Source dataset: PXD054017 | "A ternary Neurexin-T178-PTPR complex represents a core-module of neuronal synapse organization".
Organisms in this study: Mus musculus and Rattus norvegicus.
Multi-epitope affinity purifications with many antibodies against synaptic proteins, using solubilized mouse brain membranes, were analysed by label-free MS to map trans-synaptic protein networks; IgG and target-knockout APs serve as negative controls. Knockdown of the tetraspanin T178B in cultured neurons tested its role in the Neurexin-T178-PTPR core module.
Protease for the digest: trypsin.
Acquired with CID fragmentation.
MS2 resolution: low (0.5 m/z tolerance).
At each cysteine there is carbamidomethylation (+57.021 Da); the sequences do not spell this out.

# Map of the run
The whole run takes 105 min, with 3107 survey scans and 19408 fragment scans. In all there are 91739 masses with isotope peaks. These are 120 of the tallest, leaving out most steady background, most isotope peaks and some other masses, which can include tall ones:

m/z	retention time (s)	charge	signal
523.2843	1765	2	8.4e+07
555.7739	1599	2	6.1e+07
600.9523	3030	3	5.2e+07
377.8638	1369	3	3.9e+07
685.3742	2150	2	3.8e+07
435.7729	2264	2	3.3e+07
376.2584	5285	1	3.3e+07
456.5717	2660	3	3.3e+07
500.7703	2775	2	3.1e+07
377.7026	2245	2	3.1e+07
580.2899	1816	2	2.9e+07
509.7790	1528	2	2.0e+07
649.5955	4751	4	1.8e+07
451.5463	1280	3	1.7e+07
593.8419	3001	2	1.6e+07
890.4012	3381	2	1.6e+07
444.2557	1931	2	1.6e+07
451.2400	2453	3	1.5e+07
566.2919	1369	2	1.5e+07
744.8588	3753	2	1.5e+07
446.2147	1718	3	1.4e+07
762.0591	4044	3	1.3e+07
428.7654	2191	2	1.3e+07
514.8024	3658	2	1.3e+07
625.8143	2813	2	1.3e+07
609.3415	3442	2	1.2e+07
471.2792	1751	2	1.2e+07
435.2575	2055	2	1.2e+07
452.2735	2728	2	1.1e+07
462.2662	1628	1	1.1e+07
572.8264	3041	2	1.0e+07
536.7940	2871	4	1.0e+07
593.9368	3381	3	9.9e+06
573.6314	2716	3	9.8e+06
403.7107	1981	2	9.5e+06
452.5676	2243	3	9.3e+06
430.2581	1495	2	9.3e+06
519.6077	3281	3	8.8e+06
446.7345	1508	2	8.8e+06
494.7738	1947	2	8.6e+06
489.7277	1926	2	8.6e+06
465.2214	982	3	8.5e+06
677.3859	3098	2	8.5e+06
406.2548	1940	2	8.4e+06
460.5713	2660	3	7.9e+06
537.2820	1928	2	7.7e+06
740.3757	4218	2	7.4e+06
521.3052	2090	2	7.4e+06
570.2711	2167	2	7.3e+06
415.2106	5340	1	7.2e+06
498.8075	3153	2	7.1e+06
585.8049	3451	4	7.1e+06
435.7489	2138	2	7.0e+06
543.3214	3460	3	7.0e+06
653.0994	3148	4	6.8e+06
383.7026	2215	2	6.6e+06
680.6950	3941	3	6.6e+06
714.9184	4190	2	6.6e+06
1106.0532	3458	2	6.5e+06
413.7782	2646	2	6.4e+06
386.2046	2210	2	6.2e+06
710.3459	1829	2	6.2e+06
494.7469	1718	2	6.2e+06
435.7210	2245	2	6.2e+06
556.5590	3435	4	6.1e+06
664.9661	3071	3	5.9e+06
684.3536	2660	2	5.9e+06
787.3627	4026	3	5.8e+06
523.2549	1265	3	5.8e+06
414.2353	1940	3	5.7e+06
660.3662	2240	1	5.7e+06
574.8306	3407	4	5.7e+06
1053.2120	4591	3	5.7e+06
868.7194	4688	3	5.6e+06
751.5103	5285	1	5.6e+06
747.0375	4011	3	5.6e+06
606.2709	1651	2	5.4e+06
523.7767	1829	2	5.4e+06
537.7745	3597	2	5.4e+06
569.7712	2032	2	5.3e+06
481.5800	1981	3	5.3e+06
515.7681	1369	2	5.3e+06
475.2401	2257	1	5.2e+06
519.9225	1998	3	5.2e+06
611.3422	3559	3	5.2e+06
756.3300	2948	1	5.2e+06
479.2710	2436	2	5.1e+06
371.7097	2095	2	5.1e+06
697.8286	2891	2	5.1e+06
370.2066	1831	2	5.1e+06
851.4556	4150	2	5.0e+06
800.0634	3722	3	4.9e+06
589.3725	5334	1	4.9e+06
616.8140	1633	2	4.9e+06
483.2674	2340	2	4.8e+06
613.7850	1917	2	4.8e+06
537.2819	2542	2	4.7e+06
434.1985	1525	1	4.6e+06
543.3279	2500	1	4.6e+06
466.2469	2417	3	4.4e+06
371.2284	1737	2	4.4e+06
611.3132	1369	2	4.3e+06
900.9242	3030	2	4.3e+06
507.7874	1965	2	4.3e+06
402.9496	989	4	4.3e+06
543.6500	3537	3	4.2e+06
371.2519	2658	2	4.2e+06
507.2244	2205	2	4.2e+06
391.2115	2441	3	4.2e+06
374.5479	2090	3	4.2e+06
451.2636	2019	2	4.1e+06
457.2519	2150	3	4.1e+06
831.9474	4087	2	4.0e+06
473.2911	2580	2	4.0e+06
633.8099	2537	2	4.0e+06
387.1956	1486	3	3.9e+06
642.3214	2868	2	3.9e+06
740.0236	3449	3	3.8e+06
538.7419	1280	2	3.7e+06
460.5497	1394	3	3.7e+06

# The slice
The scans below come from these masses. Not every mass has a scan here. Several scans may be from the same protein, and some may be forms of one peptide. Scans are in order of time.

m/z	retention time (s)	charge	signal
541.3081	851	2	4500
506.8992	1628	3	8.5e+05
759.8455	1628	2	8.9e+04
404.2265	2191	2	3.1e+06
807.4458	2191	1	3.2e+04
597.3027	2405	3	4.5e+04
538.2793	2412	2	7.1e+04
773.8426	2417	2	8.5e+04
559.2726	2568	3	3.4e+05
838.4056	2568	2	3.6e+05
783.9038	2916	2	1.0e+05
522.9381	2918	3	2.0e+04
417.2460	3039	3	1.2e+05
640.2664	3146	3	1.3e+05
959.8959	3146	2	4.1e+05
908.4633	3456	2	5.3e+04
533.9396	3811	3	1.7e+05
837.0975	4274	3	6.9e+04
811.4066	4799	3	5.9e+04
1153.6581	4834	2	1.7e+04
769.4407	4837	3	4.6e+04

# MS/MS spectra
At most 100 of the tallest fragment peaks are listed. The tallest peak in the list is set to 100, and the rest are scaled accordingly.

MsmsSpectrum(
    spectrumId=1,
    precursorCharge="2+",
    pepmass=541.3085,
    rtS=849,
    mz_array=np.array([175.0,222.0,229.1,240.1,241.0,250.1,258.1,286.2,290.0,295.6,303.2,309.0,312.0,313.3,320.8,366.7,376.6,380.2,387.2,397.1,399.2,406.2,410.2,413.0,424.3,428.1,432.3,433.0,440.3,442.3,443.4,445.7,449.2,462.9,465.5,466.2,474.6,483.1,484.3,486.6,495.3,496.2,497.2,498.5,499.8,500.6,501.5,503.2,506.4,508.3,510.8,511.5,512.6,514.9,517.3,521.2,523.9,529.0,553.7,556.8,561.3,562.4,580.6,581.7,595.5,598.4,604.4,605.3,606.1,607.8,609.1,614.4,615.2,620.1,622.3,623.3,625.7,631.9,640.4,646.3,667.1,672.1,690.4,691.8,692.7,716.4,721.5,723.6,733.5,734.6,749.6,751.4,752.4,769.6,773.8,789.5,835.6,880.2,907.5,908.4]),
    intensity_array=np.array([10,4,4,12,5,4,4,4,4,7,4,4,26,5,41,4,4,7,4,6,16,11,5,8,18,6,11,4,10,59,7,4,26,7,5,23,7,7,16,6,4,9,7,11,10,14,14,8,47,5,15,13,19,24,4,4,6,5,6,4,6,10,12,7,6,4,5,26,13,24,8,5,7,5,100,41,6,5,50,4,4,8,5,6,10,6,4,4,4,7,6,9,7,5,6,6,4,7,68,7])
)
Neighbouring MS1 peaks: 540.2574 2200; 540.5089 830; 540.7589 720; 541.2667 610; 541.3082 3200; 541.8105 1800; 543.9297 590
Proposed sequence: ALKEPPRDR, weak, 55%
Protein: Large ribosomal subunit protein uL11 (Rpl12, P35979), if the peptide is right
Marked peaks:
ion	m/z
y1	175.0
y2	290.0
y5	640.4
y5^2+	320.8
y7^2+	449.2
b3	313.3
b4	442.3
b8	907.5
y6-H2O	751.4
b4-H2O	424.3
b4 M+1	443.4
b8 M+1	908.4

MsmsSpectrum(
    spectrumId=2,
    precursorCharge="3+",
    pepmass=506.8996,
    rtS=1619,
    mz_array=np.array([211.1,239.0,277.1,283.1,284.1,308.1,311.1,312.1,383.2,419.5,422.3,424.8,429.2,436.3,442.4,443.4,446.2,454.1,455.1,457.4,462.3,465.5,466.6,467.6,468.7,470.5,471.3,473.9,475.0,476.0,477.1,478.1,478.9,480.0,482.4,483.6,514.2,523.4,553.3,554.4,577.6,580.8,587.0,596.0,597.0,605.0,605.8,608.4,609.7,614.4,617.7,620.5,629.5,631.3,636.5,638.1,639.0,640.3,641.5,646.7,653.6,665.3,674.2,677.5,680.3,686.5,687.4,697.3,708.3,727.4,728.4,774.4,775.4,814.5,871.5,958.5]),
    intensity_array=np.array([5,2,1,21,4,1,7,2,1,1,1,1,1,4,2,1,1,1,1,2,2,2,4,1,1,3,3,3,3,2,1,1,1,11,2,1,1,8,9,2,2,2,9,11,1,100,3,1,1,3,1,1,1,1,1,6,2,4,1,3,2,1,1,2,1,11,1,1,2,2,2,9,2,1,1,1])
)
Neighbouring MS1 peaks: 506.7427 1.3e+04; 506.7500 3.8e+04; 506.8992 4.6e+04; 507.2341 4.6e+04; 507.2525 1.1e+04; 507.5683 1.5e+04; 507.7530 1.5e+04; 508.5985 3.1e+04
Proposed sequence: FYYSSGSSSPTHAK, very strong, 99%
Protein: Claudin-11 (Cldn11, Q60771)
Marked peaks:
ion	m/z
y5	553.3
y6	640.3
y9^2+	436.3
y10^2+	480.0
y12^2+	605.0
y13^2+	686.5
b2	311.1
y12-H2O^2+	596.0
b7-H2O	774.4
a2	283.1
y11^2+ or b10-H2O^2+	523.4
y5 M+1	554.4
y6 M+1	641.5
b7-H2O M+1	775.4

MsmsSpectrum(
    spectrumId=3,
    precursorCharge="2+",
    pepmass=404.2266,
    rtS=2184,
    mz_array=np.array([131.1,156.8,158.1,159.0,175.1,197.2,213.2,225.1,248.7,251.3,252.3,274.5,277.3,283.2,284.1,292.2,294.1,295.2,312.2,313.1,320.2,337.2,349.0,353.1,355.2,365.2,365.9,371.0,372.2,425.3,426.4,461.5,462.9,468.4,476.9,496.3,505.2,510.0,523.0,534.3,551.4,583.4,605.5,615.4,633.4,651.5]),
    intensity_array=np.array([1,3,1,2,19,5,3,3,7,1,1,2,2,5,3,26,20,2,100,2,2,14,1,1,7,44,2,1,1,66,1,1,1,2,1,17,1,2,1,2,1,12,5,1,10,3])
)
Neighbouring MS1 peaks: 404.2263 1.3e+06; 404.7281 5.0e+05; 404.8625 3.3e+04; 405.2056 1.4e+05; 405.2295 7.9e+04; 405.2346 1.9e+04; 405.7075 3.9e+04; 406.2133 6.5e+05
Proposed sequence: (fo)-VSPLAHR, strong, 85%
Protein: TBC1 domain family member 10B (Tbc1d10b, Q8BHL3)
Marked peaks:
ion	m/z
y1	175.1
y4^2+	248.7
b4	425.3
b6	633.4
y3-H2O	365.2
b2-H2O	197.2
b3-H2O	294.1
a6	605.5
y2 or b3	312.2
y4 or b5	496.3
b4 M+1	426.4

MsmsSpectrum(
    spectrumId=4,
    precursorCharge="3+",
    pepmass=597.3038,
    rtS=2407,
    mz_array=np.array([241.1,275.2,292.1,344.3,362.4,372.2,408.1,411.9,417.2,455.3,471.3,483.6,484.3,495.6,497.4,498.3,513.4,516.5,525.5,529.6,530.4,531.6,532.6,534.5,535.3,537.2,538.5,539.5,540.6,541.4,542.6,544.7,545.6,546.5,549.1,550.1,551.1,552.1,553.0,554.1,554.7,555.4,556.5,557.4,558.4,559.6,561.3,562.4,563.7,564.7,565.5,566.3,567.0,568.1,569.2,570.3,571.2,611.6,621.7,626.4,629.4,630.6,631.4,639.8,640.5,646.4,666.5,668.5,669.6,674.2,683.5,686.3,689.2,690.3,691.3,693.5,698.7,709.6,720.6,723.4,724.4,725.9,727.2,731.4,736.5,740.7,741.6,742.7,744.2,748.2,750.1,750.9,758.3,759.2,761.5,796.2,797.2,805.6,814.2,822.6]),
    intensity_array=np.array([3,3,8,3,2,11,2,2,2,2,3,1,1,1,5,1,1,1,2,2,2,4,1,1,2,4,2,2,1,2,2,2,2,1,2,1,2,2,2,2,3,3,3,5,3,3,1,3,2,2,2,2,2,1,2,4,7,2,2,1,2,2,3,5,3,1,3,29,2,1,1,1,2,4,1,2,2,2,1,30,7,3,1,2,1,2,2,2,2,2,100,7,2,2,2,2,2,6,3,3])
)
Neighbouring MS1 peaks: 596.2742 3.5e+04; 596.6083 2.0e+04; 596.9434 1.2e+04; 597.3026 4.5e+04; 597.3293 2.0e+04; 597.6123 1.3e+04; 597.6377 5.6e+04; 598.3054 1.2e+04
Proposed sequence: YQYGGLNS(fo)GRPVTPPR, weak, 50%; YQYGGLNSGRPVT(fo)PPR, very weak, 35%
Protein: Serine/threonine-protein phosphatase PP1-beta catalytic subunit (Ppp1cb, P62141)
Marked peaks for the leading candidate:
ion	m/z
y6	666.5
y7	822.6
y13^2+	668.5
y14^2+	750.1
b2	292.1
b3	455.3

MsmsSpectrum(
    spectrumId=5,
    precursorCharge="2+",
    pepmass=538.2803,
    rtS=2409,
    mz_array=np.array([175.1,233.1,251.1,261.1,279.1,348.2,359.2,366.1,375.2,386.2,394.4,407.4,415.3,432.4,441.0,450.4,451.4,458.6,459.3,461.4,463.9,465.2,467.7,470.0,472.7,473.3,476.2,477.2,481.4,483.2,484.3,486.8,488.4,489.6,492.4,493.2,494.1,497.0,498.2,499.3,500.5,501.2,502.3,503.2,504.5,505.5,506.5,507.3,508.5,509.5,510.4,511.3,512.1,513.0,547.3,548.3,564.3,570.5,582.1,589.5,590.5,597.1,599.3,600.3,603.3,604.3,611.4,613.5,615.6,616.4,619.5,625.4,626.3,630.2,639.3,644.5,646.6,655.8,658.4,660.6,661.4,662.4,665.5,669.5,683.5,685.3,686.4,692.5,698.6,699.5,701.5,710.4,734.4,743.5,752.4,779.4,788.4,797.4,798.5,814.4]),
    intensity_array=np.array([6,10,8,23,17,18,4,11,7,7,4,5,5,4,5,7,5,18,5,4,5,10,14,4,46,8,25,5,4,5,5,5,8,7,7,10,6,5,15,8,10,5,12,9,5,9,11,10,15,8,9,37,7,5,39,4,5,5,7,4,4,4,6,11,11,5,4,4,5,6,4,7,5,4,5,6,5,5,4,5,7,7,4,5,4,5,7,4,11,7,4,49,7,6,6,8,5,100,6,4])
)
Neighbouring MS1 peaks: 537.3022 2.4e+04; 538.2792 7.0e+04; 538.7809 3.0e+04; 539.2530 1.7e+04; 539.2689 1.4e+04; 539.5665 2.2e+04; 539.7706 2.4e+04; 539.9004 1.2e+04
Proposed sequence: (fo)-LHSYATSIR, strong, 90%
Protein: Isocitrate dehydrogenase [NAD] subunit gamma 1, mitochondrial (Idh3g, P70404)
Marked peaks:
ion	m/z
y1	175.1
y3	375.2
y4	476.2
y5	547.3
y6	710.4
y7	797.4
y8^2+	467.7
b2	279.1
b3	366.1
b5	600.3
y7-H2O	779.4
b2-H2O	261.1
b3-H2O	348.2
b4-H2O	511.3
a2	251.1
y4 M+1	477.2
b4-H2O M+1	512.1
y5 M+1	548.3
y7 M+1	798.5

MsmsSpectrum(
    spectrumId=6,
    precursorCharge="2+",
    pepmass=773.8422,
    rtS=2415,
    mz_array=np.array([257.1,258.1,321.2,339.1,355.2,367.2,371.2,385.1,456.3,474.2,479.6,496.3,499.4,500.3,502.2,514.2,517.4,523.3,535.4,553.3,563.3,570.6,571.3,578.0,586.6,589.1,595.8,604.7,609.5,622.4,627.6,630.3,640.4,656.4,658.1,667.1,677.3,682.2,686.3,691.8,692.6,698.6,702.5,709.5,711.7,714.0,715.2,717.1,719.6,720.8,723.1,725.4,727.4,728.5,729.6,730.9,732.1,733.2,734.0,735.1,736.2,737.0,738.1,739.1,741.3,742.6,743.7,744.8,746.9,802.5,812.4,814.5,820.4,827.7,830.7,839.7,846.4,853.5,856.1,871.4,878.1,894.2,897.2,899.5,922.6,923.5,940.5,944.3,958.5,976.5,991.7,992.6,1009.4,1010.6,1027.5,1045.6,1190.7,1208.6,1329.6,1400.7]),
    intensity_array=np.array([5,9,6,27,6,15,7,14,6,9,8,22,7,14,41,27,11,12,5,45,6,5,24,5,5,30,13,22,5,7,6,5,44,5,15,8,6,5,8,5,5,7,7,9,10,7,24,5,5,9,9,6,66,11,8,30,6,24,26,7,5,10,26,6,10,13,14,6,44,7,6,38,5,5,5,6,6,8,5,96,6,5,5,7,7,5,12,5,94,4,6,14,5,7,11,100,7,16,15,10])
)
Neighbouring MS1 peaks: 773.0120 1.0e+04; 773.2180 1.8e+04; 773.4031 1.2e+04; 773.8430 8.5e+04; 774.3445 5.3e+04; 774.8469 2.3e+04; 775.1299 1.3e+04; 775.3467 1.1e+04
Relative to scan 2, the neutral mass is about 27.99 Da heavier. The peaks in common include scan 2's y5, y6, y12^2+ and y13^2+. Moved by the same mass: that scan's b2 to 339.1.
Proposed sequence: (fo)-FYYSSGSSSPTHAK, strong, 90%
Protein: Claudin-11 (Cldn11, Q60771)
Marked peaks:
ion	m/z
y3	355.2
y4	456.3
y5	553.3
y6	640.4
y7	727.4
y8	814.5
y9	871.4
y10	958.5
y11	1045.6
y11^2+	523.3
y12	1208.6
y12^2+	604.7
y13^2+	686.3
b2	339.1
b3	502.2
b4	589.1
b6	733.2
b7	820.4
b12	1329.6
b13	1400.7
y5-H2O	535.4
y6-H2O	622.4
y9-H2O	853.5
y10-H2O	940.5
y11-H2O	1027.5
y12-H2O	1190.7
y12-H2O^2+	595.8
b2-H2O	321.2
b4-H2O	571.3
b6-H2O	715.2
b9-H2O	976.5
a3	474.2
y7 M+1	728.5

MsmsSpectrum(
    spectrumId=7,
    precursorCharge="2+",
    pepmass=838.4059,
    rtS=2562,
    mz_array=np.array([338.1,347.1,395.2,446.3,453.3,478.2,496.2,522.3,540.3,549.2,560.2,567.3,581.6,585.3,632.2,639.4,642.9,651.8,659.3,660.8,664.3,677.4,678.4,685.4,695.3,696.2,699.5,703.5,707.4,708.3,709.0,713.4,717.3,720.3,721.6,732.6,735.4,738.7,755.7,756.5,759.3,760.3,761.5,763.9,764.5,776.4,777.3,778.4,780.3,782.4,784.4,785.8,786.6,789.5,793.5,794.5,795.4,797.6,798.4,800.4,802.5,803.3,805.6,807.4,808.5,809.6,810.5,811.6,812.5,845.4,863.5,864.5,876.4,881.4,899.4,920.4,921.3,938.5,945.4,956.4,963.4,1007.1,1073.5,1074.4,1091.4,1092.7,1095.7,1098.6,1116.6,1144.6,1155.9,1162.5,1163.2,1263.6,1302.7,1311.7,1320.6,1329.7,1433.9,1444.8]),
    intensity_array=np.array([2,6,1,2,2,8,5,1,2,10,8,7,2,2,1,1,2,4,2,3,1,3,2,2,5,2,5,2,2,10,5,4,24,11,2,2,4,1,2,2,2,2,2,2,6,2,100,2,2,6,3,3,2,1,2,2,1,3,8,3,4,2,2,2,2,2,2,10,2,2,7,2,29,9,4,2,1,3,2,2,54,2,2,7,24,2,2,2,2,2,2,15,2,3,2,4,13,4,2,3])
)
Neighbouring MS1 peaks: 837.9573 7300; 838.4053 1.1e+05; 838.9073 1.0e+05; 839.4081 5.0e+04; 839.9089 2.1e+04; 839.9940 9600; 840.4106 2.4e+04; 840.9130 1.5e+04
Proposed sequence: EILGTAQSVGCNVDGR, very strong, 99%
Protein: Large ribosomal subunit protein uL11 (Rpl12, P35979)
Marked peaks:
ion	m/z
y3	347.1
y4	446.3
y5	560.2
y6	720.3
y7	777.3
y8	876.4
y9	963.4
y10	1091.4
y11	1162.5
y12	1263.6
y13	1320.6
y13^2+	660.8
y14^2+	717.3
b6	585.3
b7	713.4
b8	800.4
b9	899.4
b11	1116.6
b13	1329.7
b14	1444.8
y7-H2O	759.3
y10-NH3	1074.4
y11-H2O	1144.6
y14-H2O^2+	708.3
b3-H2O	338.1
b5-H2O	496.2
b6-H2O	567.3
b7-H2O	695.3
b8-H2O	782.4
b9-H2O	881.4
b10-H2O	938.5
b13-H2O	1311.7
a7	685.4
b7-H2O M+1	696.2
y7 M+1	778.4

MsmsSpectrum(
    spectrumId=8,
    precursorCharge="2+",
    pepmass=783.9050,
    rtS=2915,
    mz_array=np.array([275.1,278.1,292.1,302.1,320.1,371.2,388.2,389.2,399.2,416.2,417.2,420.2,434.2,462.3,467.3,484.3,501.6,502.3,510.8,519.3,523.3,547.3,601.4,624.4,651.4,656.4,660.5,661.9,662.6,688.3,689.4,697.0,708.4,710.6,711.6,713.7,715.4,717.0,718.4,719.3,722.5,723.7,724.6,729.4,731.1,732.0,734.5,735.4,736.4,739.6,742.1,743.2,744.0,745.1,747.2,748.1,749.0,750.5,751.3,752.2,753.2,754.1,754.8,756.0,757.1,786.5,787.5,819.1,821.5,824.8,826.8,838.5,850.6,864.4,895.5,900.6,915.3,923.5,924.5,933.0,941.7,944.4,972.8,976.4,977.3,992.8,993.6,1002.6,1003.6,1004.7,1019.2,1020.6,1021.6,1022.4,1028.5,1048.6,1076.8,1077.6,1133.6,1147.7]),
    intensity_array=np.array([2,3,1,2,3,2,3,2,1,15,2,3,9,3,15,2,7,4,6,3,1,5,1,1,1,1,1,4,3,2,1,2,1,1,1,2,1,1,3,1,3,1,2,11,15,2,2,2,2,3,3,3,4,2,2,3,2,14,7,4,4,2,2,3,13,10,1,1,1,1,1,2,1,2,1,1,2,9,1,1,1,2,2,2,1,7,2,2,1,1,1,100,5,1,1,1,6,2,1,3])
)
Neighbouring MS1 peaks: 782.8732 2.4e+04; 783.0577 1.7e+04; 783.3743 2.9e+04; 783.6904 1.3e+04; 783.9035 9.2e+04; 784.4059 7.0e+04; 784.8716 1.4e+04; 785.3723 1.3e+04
Proposed sequence: (fo)-QYNIPHGPIVGSTR, strong, 85%
Protein: Emerin (Emd, O08579)
Marked peaks:
ion	m/z
y4	420.2
y7	729.4
y8	786.5
y9	923.5
y9^2+	462.3
y10	1020.6
b2	320.1
b3	434.2
b4	547.3
b7	838.5
b10	1147.7
y10-H2O	1002.6
b2-H2O	302.1
b3-H2O	416.2
y8 M+1	787.5
y9 M+1	924.5
y10 M+1	1021.6

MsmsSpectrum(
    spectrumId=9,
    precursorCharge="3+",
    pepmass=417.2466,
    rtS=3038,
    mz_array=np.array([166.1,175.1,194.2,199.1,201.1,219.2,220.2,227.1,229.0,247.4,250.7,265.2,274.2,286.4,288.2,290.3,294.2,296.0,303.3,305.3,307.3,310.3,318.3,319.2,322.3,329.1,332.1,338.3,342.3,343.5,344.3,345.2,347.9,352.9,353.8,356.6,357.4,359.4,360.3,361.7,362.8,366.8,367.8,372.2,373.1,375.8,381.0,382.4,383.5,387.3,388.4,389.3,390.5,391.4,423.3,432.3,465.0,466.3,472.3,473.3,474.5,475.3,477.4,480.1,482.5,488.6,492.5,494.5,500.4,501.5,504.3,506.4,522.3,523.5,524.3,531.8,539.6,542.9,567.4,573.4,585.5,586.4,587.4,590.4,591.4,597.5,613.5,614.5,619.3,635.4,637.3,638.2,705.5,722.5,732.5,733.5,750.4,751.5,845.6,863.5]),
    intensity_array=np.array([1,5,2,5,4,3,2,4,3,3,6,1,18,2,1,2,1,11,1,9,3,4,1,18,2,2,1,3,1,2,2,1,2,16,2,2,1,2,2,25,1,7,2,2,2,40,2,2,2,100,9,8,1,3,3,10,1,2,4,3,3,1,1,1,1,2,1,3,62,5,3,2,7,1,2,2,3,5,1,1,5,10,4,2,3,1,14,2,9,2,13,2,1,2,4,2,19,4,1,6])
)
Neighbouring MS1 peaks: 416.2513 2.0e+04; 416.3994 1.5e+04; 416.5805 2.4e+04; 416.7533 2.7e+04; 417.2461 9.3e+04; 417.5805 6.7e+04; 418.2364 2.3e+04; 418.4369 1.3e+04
Proposed sequence: (fo)-HKDIDILIVR, moderate, 75%; HK(fo)DIDILIVR, very weak, 10%
Protein: Isocitrate dehydrogenase [NAD] subunit gamma 1, mitochondrial (Idh3g, P70404)
Marked peaks for the leading candidate:
ion	m/z
y1	175.1
y2	274.2
y3	387.3
y4	500.4
y5	613.5
y5^2+	307.3
y9^2+	542.9
b4	522.3
b5	637.3
b5^2+	319.2
b6	750.4
b6^2+	375.8
b7	863.5
b7^2+	432.3
b4-H2O	504.3
b5-H2O	619.3
y3 M+1	388.4
y4 M+1	501.5
b4 M+1	523.5
y5 M+1	614.5
b5 M+1	638.2
b6 M+1	751.5

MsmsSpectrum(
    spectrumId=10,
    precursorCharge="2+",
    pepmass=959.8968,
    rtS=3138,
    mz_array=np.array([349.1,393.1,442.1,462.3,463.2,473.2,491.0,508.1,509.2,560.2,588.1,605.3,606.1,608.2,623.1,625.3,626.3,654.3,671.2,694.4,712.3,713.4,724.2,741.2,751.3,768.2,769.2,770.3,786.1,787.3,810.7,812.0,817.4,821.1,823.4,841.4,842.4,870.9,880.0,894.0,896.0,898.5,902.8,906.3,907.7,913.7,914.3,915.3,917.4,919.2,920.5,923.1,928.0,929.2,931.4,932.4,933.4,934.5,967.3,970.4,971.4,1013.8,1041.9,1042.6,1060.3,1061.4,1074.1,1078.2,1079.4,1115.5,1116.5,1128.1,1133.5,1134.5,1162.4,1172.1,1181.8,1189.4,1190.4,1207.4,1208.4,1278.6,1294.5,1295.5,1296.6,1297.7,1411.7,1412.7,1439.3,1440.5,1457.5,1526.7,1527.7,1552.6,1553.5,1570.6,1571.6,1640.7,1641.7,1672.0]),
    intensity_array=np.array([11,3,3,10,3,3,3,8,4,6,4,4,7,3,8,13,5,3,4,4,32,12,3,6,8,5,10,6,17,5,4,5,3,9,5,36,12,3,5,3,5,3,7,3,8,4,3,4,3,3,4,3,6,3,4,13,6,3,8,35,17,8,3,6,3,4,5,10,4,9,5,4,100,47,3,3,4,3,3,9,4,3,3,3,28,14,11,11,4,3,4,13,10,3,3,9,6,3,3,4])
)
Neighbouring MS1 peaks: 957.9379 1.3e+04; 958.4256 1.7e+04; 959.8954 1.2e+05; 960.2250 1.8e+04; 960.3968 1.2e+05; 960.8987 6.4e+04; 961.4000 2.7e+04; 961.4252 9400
Proposed sequence: DYNDDYYEESYLTTK, very strong, 99%
Protein: Emerin (Emd, O08579)
Marked peaks:
ion	m/z
y3	349.1
y4	462.3
y5	625.3
y6	712.3
y7	841.4
y8	970.4
y9	1133.5
y10	1296.6
y11	1411.7
y12	1526.7
y13	1640.7
y13^2+	821.1
b3	393.1
b4	508.1
b5	623.1
b6	786.1
b8	1078.2
b9	1207.4
b10	1294.5
b11	1457.5
b12	1570.6
y5-NH3	608.2
y6-H2O	694.4
y7-H2O	823.4
y9-H2O	1115.5
y10-H2O	1278.6
b4-NH3	491.0
b5-H2O	605.3
b5-NH3	606.1
b6-H2O	768.2
b6-NH3	769.2
b8-H2O	1060.3
b9-H2O	1189.4
b12-H2O	1552.6
y4 M+1	463.2
y5 M+1	626.3
y6 M+1	713.4
b6-NH3 M+1	770.3
b6 M+1	787.3
y7 M+1	842.4
y8 M+1	971.4
b8 M+1	1079.4
y9 M+1	1134.5
b9 M+1	1208.4
b10 M+1	1295.5
y10 M+1	1297.7
y11 M+1	1412.7
y12 M+1	1527.7
b12 M+1	1571.6
y13 M+1	1641.7

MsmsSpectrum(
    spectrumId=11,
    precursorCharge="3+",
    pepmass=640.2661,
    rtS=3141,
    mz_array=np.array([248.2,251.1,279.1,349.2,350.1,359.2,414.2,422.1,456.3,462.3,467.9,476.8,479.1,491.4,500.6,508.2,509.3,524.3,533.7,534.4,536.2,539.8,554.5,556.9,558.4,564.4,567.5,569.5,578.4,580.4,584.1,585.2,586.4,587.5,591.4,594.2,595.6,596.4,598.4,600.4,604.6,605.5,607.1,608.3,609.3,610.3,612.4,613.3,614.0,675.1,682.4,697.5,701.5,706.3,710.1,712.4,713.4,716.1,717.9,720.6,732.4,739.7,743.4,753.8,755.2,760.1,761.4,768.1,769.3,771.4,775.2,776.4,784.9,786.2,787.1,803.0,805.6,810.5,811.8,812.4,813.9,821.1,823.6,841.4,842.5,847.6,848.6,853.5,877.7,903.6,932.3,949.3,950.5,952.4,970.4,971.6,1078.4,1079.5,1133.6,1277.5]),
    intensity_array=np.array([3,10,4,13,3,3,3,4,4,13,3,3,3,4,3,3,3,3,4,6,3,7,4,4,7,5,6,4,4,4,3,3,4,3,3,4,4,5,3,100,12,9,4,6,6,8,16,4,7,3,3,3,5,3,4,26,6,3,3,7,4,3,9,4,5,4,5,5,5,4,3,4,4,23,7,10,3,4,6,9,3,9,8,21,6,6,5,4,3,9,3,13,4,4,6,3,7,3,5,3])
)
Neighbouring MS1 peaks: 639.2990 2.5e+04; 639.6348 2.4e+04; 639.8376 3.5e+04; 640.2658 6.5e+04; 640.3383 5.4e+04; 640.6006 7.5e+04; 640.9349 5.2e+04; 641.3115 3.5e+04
The same neutral mass as scan 10, at another charge and at about the same time. Recurring here: that scan's b8, y3, y4, y6, y7, y8, y9 and y13^2+.
Proposed sequence: DYNDDYYEESYLTTK, very strong, 99%
Protein: Emerin (Emd, O08579)
Marked peaks:
ion	m/z
y2	248.2
y3	349.2
y4	462.3
y6	712.4
y7	841.4
y8	970.4
y9	1133.6
y11^2+	706.3
y13^2+	821.1
b2	279.1
b4	508.2
b6	786.2
b7	949.3
b8	1078.4
b9^2+	604.6
a2	251.1
y3 M+1	350.1
y6 M+1	713.4
b6 M+1	787.1
y7 M+1	842.5
y8 M+1	971.6
b8 M+1	1079.5

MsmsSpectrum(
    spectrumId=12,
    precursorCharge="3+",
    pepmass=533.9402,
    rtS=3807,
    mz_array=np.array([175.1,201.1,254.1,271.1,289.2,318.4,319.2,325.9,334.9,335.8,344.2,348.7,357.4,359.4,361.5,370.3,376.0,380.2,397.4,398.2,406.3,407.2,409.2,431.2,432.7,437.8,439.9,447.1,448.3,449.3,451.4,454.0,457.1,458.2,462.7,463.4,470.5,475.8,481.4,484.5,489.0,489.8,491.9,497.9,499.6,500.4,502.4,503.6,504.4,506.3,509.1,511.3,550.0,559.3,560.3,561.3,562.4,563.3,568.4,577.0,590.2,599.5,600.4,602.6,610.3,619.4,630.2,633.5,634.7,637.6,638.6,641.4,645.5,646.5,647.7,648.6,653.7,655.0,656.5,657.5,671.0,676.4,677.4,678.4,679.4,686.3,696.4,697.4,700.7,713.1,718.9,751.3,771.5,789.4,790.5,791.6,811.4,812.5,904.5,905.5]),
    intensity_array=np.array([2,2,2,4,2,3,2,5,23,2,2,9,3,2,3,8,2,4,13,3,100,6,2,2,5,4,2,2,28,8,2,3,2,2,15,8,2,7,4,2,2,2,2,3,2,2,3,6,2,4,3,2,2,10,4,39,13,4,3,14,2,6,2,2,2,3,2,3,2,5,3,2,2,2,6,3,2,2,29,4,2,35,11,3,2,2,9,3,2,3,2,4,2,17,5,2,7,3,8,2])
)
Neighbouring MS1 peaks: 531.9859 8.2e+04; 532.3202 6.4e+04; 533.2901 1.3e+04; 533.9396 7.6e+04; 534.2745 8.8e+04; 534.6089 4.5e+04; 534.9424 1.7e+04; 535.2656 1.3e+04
Proposed sequence: (fo)-FLNRHDLDLICR, strong, 90%
Protein: Serine/threonine-protein phosphatase PP1-beta catalytic subunit (Ppp1cb, P62141)
Marked peaks:
ion	m/z
y3	448.3
y4	561.3
y5	676.4
y6	789.4
y7	904.5
y10^2+	656.5
b4	559.3
b5	696.4
b5^2+	348.7
b6	811.4
b6^2+	406.3
b7^2+	462.7
b9^2+	577.0
b10^2+	633.5
b6-H2O^2+	397.4
y3 M+1	449.3
b4 M+1	560.3
y4 M+1	562.4
y5 M+1	677.4
b5 M+1	697.4
y6 M+1	790.5
b6 M+1	812.5
y7 M+1	905.5

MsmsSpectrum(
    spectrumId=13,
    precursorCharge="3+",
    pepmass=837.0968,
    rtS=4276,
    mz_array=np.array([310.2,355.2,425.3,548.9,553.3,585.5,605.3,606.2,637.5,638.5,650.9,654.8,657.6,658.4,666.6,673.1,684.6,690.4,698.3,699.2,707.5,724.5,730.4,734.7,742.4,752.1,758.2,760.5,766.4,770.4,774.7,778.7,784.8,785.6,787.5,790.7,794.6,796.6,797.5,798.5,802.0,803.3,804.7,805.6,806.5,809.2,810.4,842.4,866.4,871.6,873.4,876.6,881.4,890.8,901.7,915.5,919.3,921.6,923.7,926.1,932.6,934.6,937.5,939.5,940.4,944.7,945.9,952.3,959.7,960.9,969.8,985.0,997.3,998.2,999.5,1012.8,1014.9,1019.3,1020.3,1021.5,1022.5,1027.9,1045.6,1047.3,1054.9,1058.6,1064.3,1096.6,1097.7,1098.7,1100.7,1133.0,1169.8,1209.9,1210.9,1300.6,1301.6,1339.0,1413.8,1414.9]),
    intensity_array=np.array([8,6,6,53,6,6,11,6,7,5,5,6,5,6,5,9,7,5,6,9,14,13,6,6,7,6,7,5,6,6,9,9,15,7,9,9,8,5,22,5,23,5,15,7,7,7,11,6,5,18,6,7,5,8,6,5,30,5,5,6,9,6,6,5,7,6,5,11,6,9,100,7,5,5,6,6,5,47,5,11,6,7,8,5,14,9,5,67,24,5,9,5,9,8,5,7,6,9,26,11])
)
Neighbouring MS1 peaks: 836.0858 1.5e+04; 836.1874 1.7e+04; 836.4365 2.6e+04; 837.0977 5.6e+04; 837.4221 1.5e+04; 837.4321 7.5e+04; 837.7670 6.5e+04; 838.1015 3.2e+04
Proposed sequence: GDDNAVTGVTKIELPQFSIVDYK, very strong, 99%
Protein: Gamma-aminobutyric acid receptor subunit beta-2 (Gabrb2, P63137)
Marked peaks:
ion	m/z
y2	310.2
y3	425.3
y5	637.5
y6	724.5
y7	871.6
y8	999.5
y9	1096.6
y9^2+	548.9
y10	1209.9
y10^2+	605.3
y11	1339.0
y13^2+	790.7
y16^2+	919.3
y17^2+	969.8
y18^2+	1019.3
y19^2+	1054.9
b8	730.4
b11	1058.6
b13	1300.6
b13^2+	650.9
b14	1413.8
b14^2+	707.5
b21^2+	1100.7
y9 M+1	1097.7
y10 M+1	1210.9
b13 M+1	1301.6
b14 M+1	1414.9

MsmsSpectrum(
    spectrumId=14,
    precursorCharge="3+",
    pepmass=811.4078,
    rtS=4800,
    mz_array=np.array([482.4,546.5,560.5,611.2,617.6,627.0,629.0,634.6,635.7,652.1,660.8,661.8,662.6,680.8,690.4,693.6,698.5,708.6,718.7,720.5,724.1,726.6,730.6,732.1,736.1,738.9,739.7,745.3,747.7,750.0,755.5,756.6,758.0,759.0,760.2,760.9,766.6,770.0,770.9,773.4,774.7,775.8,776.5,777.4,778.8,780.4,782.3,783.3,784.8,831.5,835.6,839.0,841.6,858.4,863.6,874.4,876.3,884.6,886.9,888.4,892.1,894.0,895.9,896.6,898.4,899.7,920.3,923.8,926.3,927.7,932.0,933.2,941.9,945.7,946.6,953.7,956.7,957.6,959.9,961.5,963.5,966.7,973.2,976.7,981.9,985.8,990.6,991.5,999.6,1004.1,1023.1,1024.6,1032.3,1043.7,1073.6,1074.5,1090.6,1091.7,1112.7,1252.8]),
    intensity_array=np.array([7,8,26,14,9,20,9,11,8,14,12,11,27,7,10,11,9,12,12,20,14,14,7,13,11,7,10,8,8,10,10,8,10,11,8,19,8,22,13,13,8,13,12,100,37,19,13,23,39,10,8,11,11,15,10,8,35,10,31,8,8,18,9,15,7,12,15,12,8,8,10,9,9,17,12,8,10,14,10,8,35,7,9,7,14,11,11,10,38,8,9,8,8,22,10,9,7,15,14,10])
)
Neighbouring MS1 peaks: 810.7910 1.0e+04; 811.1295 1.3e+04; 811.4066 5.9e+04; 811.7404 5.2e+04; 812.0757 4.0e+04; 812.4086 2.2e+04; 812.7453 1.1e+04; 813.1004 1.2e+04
Proposed sequence: ELSGTIK(fo)EILGTAQSVGCNVDGR, very weak, 30%; (fo)-ELSGTIKEILGTAQSVGCNVDGR, very weak, 25%; ELS(fo)GTIKEILGTAQSVGCNVDGR, very weak, 15%; ELSGT(fo)IKEILGTAQSVGCNVDGR, very weak, 15%
Protein: Large ribosomal subunit protein uL11 (Rpl12, P35979)
Marked peaks for the leading candidate:
ion	m/z
y5	560.5
y6	720.5
y7	777.4
y8	876.3
y9	963.5
y9^2+	482.4
y10	1091.7
y10^2+	546.5
y18^2+	973.2
b9	999.6
b10	1112.7
b15^2+	778.8

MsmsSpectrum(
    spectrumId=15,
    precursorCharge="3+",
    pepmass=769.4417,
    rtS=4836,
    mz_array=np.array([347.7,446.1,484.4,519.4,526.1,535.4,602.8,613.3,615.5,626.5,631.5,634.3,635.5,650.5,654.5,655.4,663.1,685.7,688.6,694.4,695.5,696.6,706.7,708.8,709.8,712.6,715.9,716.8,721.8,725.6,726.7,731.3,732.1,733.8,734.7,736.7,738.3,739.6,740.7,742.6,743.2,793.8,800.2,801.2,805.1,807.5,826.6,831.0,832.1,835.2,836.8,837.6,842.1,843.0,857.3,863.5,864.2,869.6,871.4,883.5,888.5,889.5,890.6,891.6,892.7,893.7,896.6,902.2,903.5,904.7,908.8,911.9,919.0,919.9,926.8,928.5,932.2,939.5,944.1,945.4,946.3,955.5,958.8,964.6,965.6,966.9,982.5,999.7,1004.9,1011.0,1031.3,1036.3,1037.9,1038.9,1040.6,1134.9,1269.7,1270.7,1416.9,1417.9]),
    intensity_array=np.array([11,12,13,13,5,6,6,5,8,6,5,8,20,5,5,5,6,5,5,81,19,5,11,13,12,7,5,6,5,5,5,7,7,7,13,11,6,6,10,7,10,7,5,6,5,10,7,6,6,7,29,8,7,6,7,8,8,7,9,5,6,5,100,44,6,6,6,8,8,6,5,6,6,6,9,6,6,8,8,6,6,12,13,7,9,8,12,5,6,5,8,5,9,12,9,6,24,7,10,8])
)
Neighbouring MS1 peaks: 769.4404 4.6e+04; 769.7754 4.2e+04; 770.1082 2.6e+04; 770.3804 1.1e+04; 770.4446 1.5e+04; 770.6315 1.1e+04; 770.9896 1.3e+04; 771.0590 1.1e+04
Proposed sequence: NLAVEQLTLSAEFPVPLPVLR, very strong, 99%
Protein: Large ribosomal subunit protein mL44 (Mrpl44, Q9CY73)
Marked peaks:
ion	m/z
y4	484.4
y6	694.4
y6^2+	347.7
y8	890.6
y8^2+	446.1
y9	1037.9
y9^2+	519.4
y12^2+	663.1
y15^2+	826.6
y17^2+	955.5
b8	869.6
b9	982.5
b12	1269.7
b12^2+	635.5
b13	1416.9
b13^2+	708.8
b9-H2O	964.6
b9-NH3	965.6
y6 M+1	695.5
y8 M+1	891.6
b12 M+1	1270.7
b13 M+1	1417.9

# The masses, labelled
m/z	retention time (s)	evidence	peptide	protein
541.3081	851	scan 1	ALKEPPRDR (uncertain)	Rpl12, if the peptide is right
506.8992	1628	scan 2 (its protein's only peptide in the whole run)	FYYSSGSSSPTHAK	Cldn11 (rests on one peptide)
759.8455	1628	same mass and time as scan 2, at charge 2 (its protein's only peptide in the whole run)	FYYSSGSSSPTHAK	Cldn11 (rests on one peptide)
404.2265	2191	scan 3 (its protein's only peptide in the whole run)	(fo)-VSPLAHR	Tbc1d10b (rests on one peptide)
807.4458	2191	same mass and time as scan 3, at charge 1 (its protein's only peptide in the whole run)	(fo)-VSPLAHR	Tbc1d10b (rests on one peptide)
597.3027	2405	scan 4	YQYGGLNS(fo)GRPVTPPR (site uncertain)	Ppp1cb
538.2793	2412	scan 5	(fo)-LHSYATSIR	Idh3g
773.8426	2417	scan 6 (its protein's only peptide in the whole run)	(fo)-FYYSSGSSSPTHAK	Cldn11 (rests on one peptide)
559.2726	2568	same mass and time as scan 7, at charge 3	EILGTAQSVGCNVDGR	Rpl12
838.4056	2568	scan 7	EILGTAQSVGCNVDGR	Rpl12
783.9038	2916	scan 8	(fo)-QYNIPHGPIVGSTR	Emd
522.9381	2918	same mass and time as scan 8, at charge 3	(fo)-QYNIPHGPIVGSTR	Emd
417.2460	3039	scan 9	(fo)-HKDIDILIVR (site uncertain)	Idh3g
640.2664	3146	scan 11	DYNDDYYEESYLTTK	Emd
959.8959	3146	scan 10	DYNDDYYEESYLTTK	Emd
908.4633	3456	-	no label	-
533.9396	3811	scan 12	(fo)-FLNRHDLDLICR	Ppp1cb
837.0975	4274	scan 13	GDDNAVTGVTKIELPQFSIVDYK	Gabrb2
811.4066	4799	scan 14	ELSGTIK(fo)EILGTAQSVGCNVDGR (site uncertain)	Rpl12
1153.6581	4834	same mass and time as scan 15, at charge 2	NLAVEQLTLSAEFPVPLPVLR	Mrpl44
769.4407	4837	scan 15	NLAVEQLTLSAEFPVPLPVLR	Mrpl44

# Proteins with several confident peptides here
- Scans 4 and 12: 2 peptides of Serine/threonine-protein phosphatase PP1-beta catalytic subunit (Ppp1cb, P62141). These scans cover residues 234-245 and 304-319 of its 327 residues.
- Scans 5 and 9: 2 peptides of Isocitrate dehydrogenase [NAD] subunit gamma 1, mitochondrial (Idh3g, P70404). These scans cover residues 158-167 and 341-349 of its 393 residues.
- Scans 7 and 14: 2 peptides of Large ribosomal subunit protein uL11 (Rpl12, P35979). These scans cover residues 124-146 of its 165 residues. Scan 1 may belong here too.
- Scans 8, 10 and 11: 2 peptides of Emerin (Emd, O08579). These scans cover residues 18-31 and 90-104 of its 259 residues.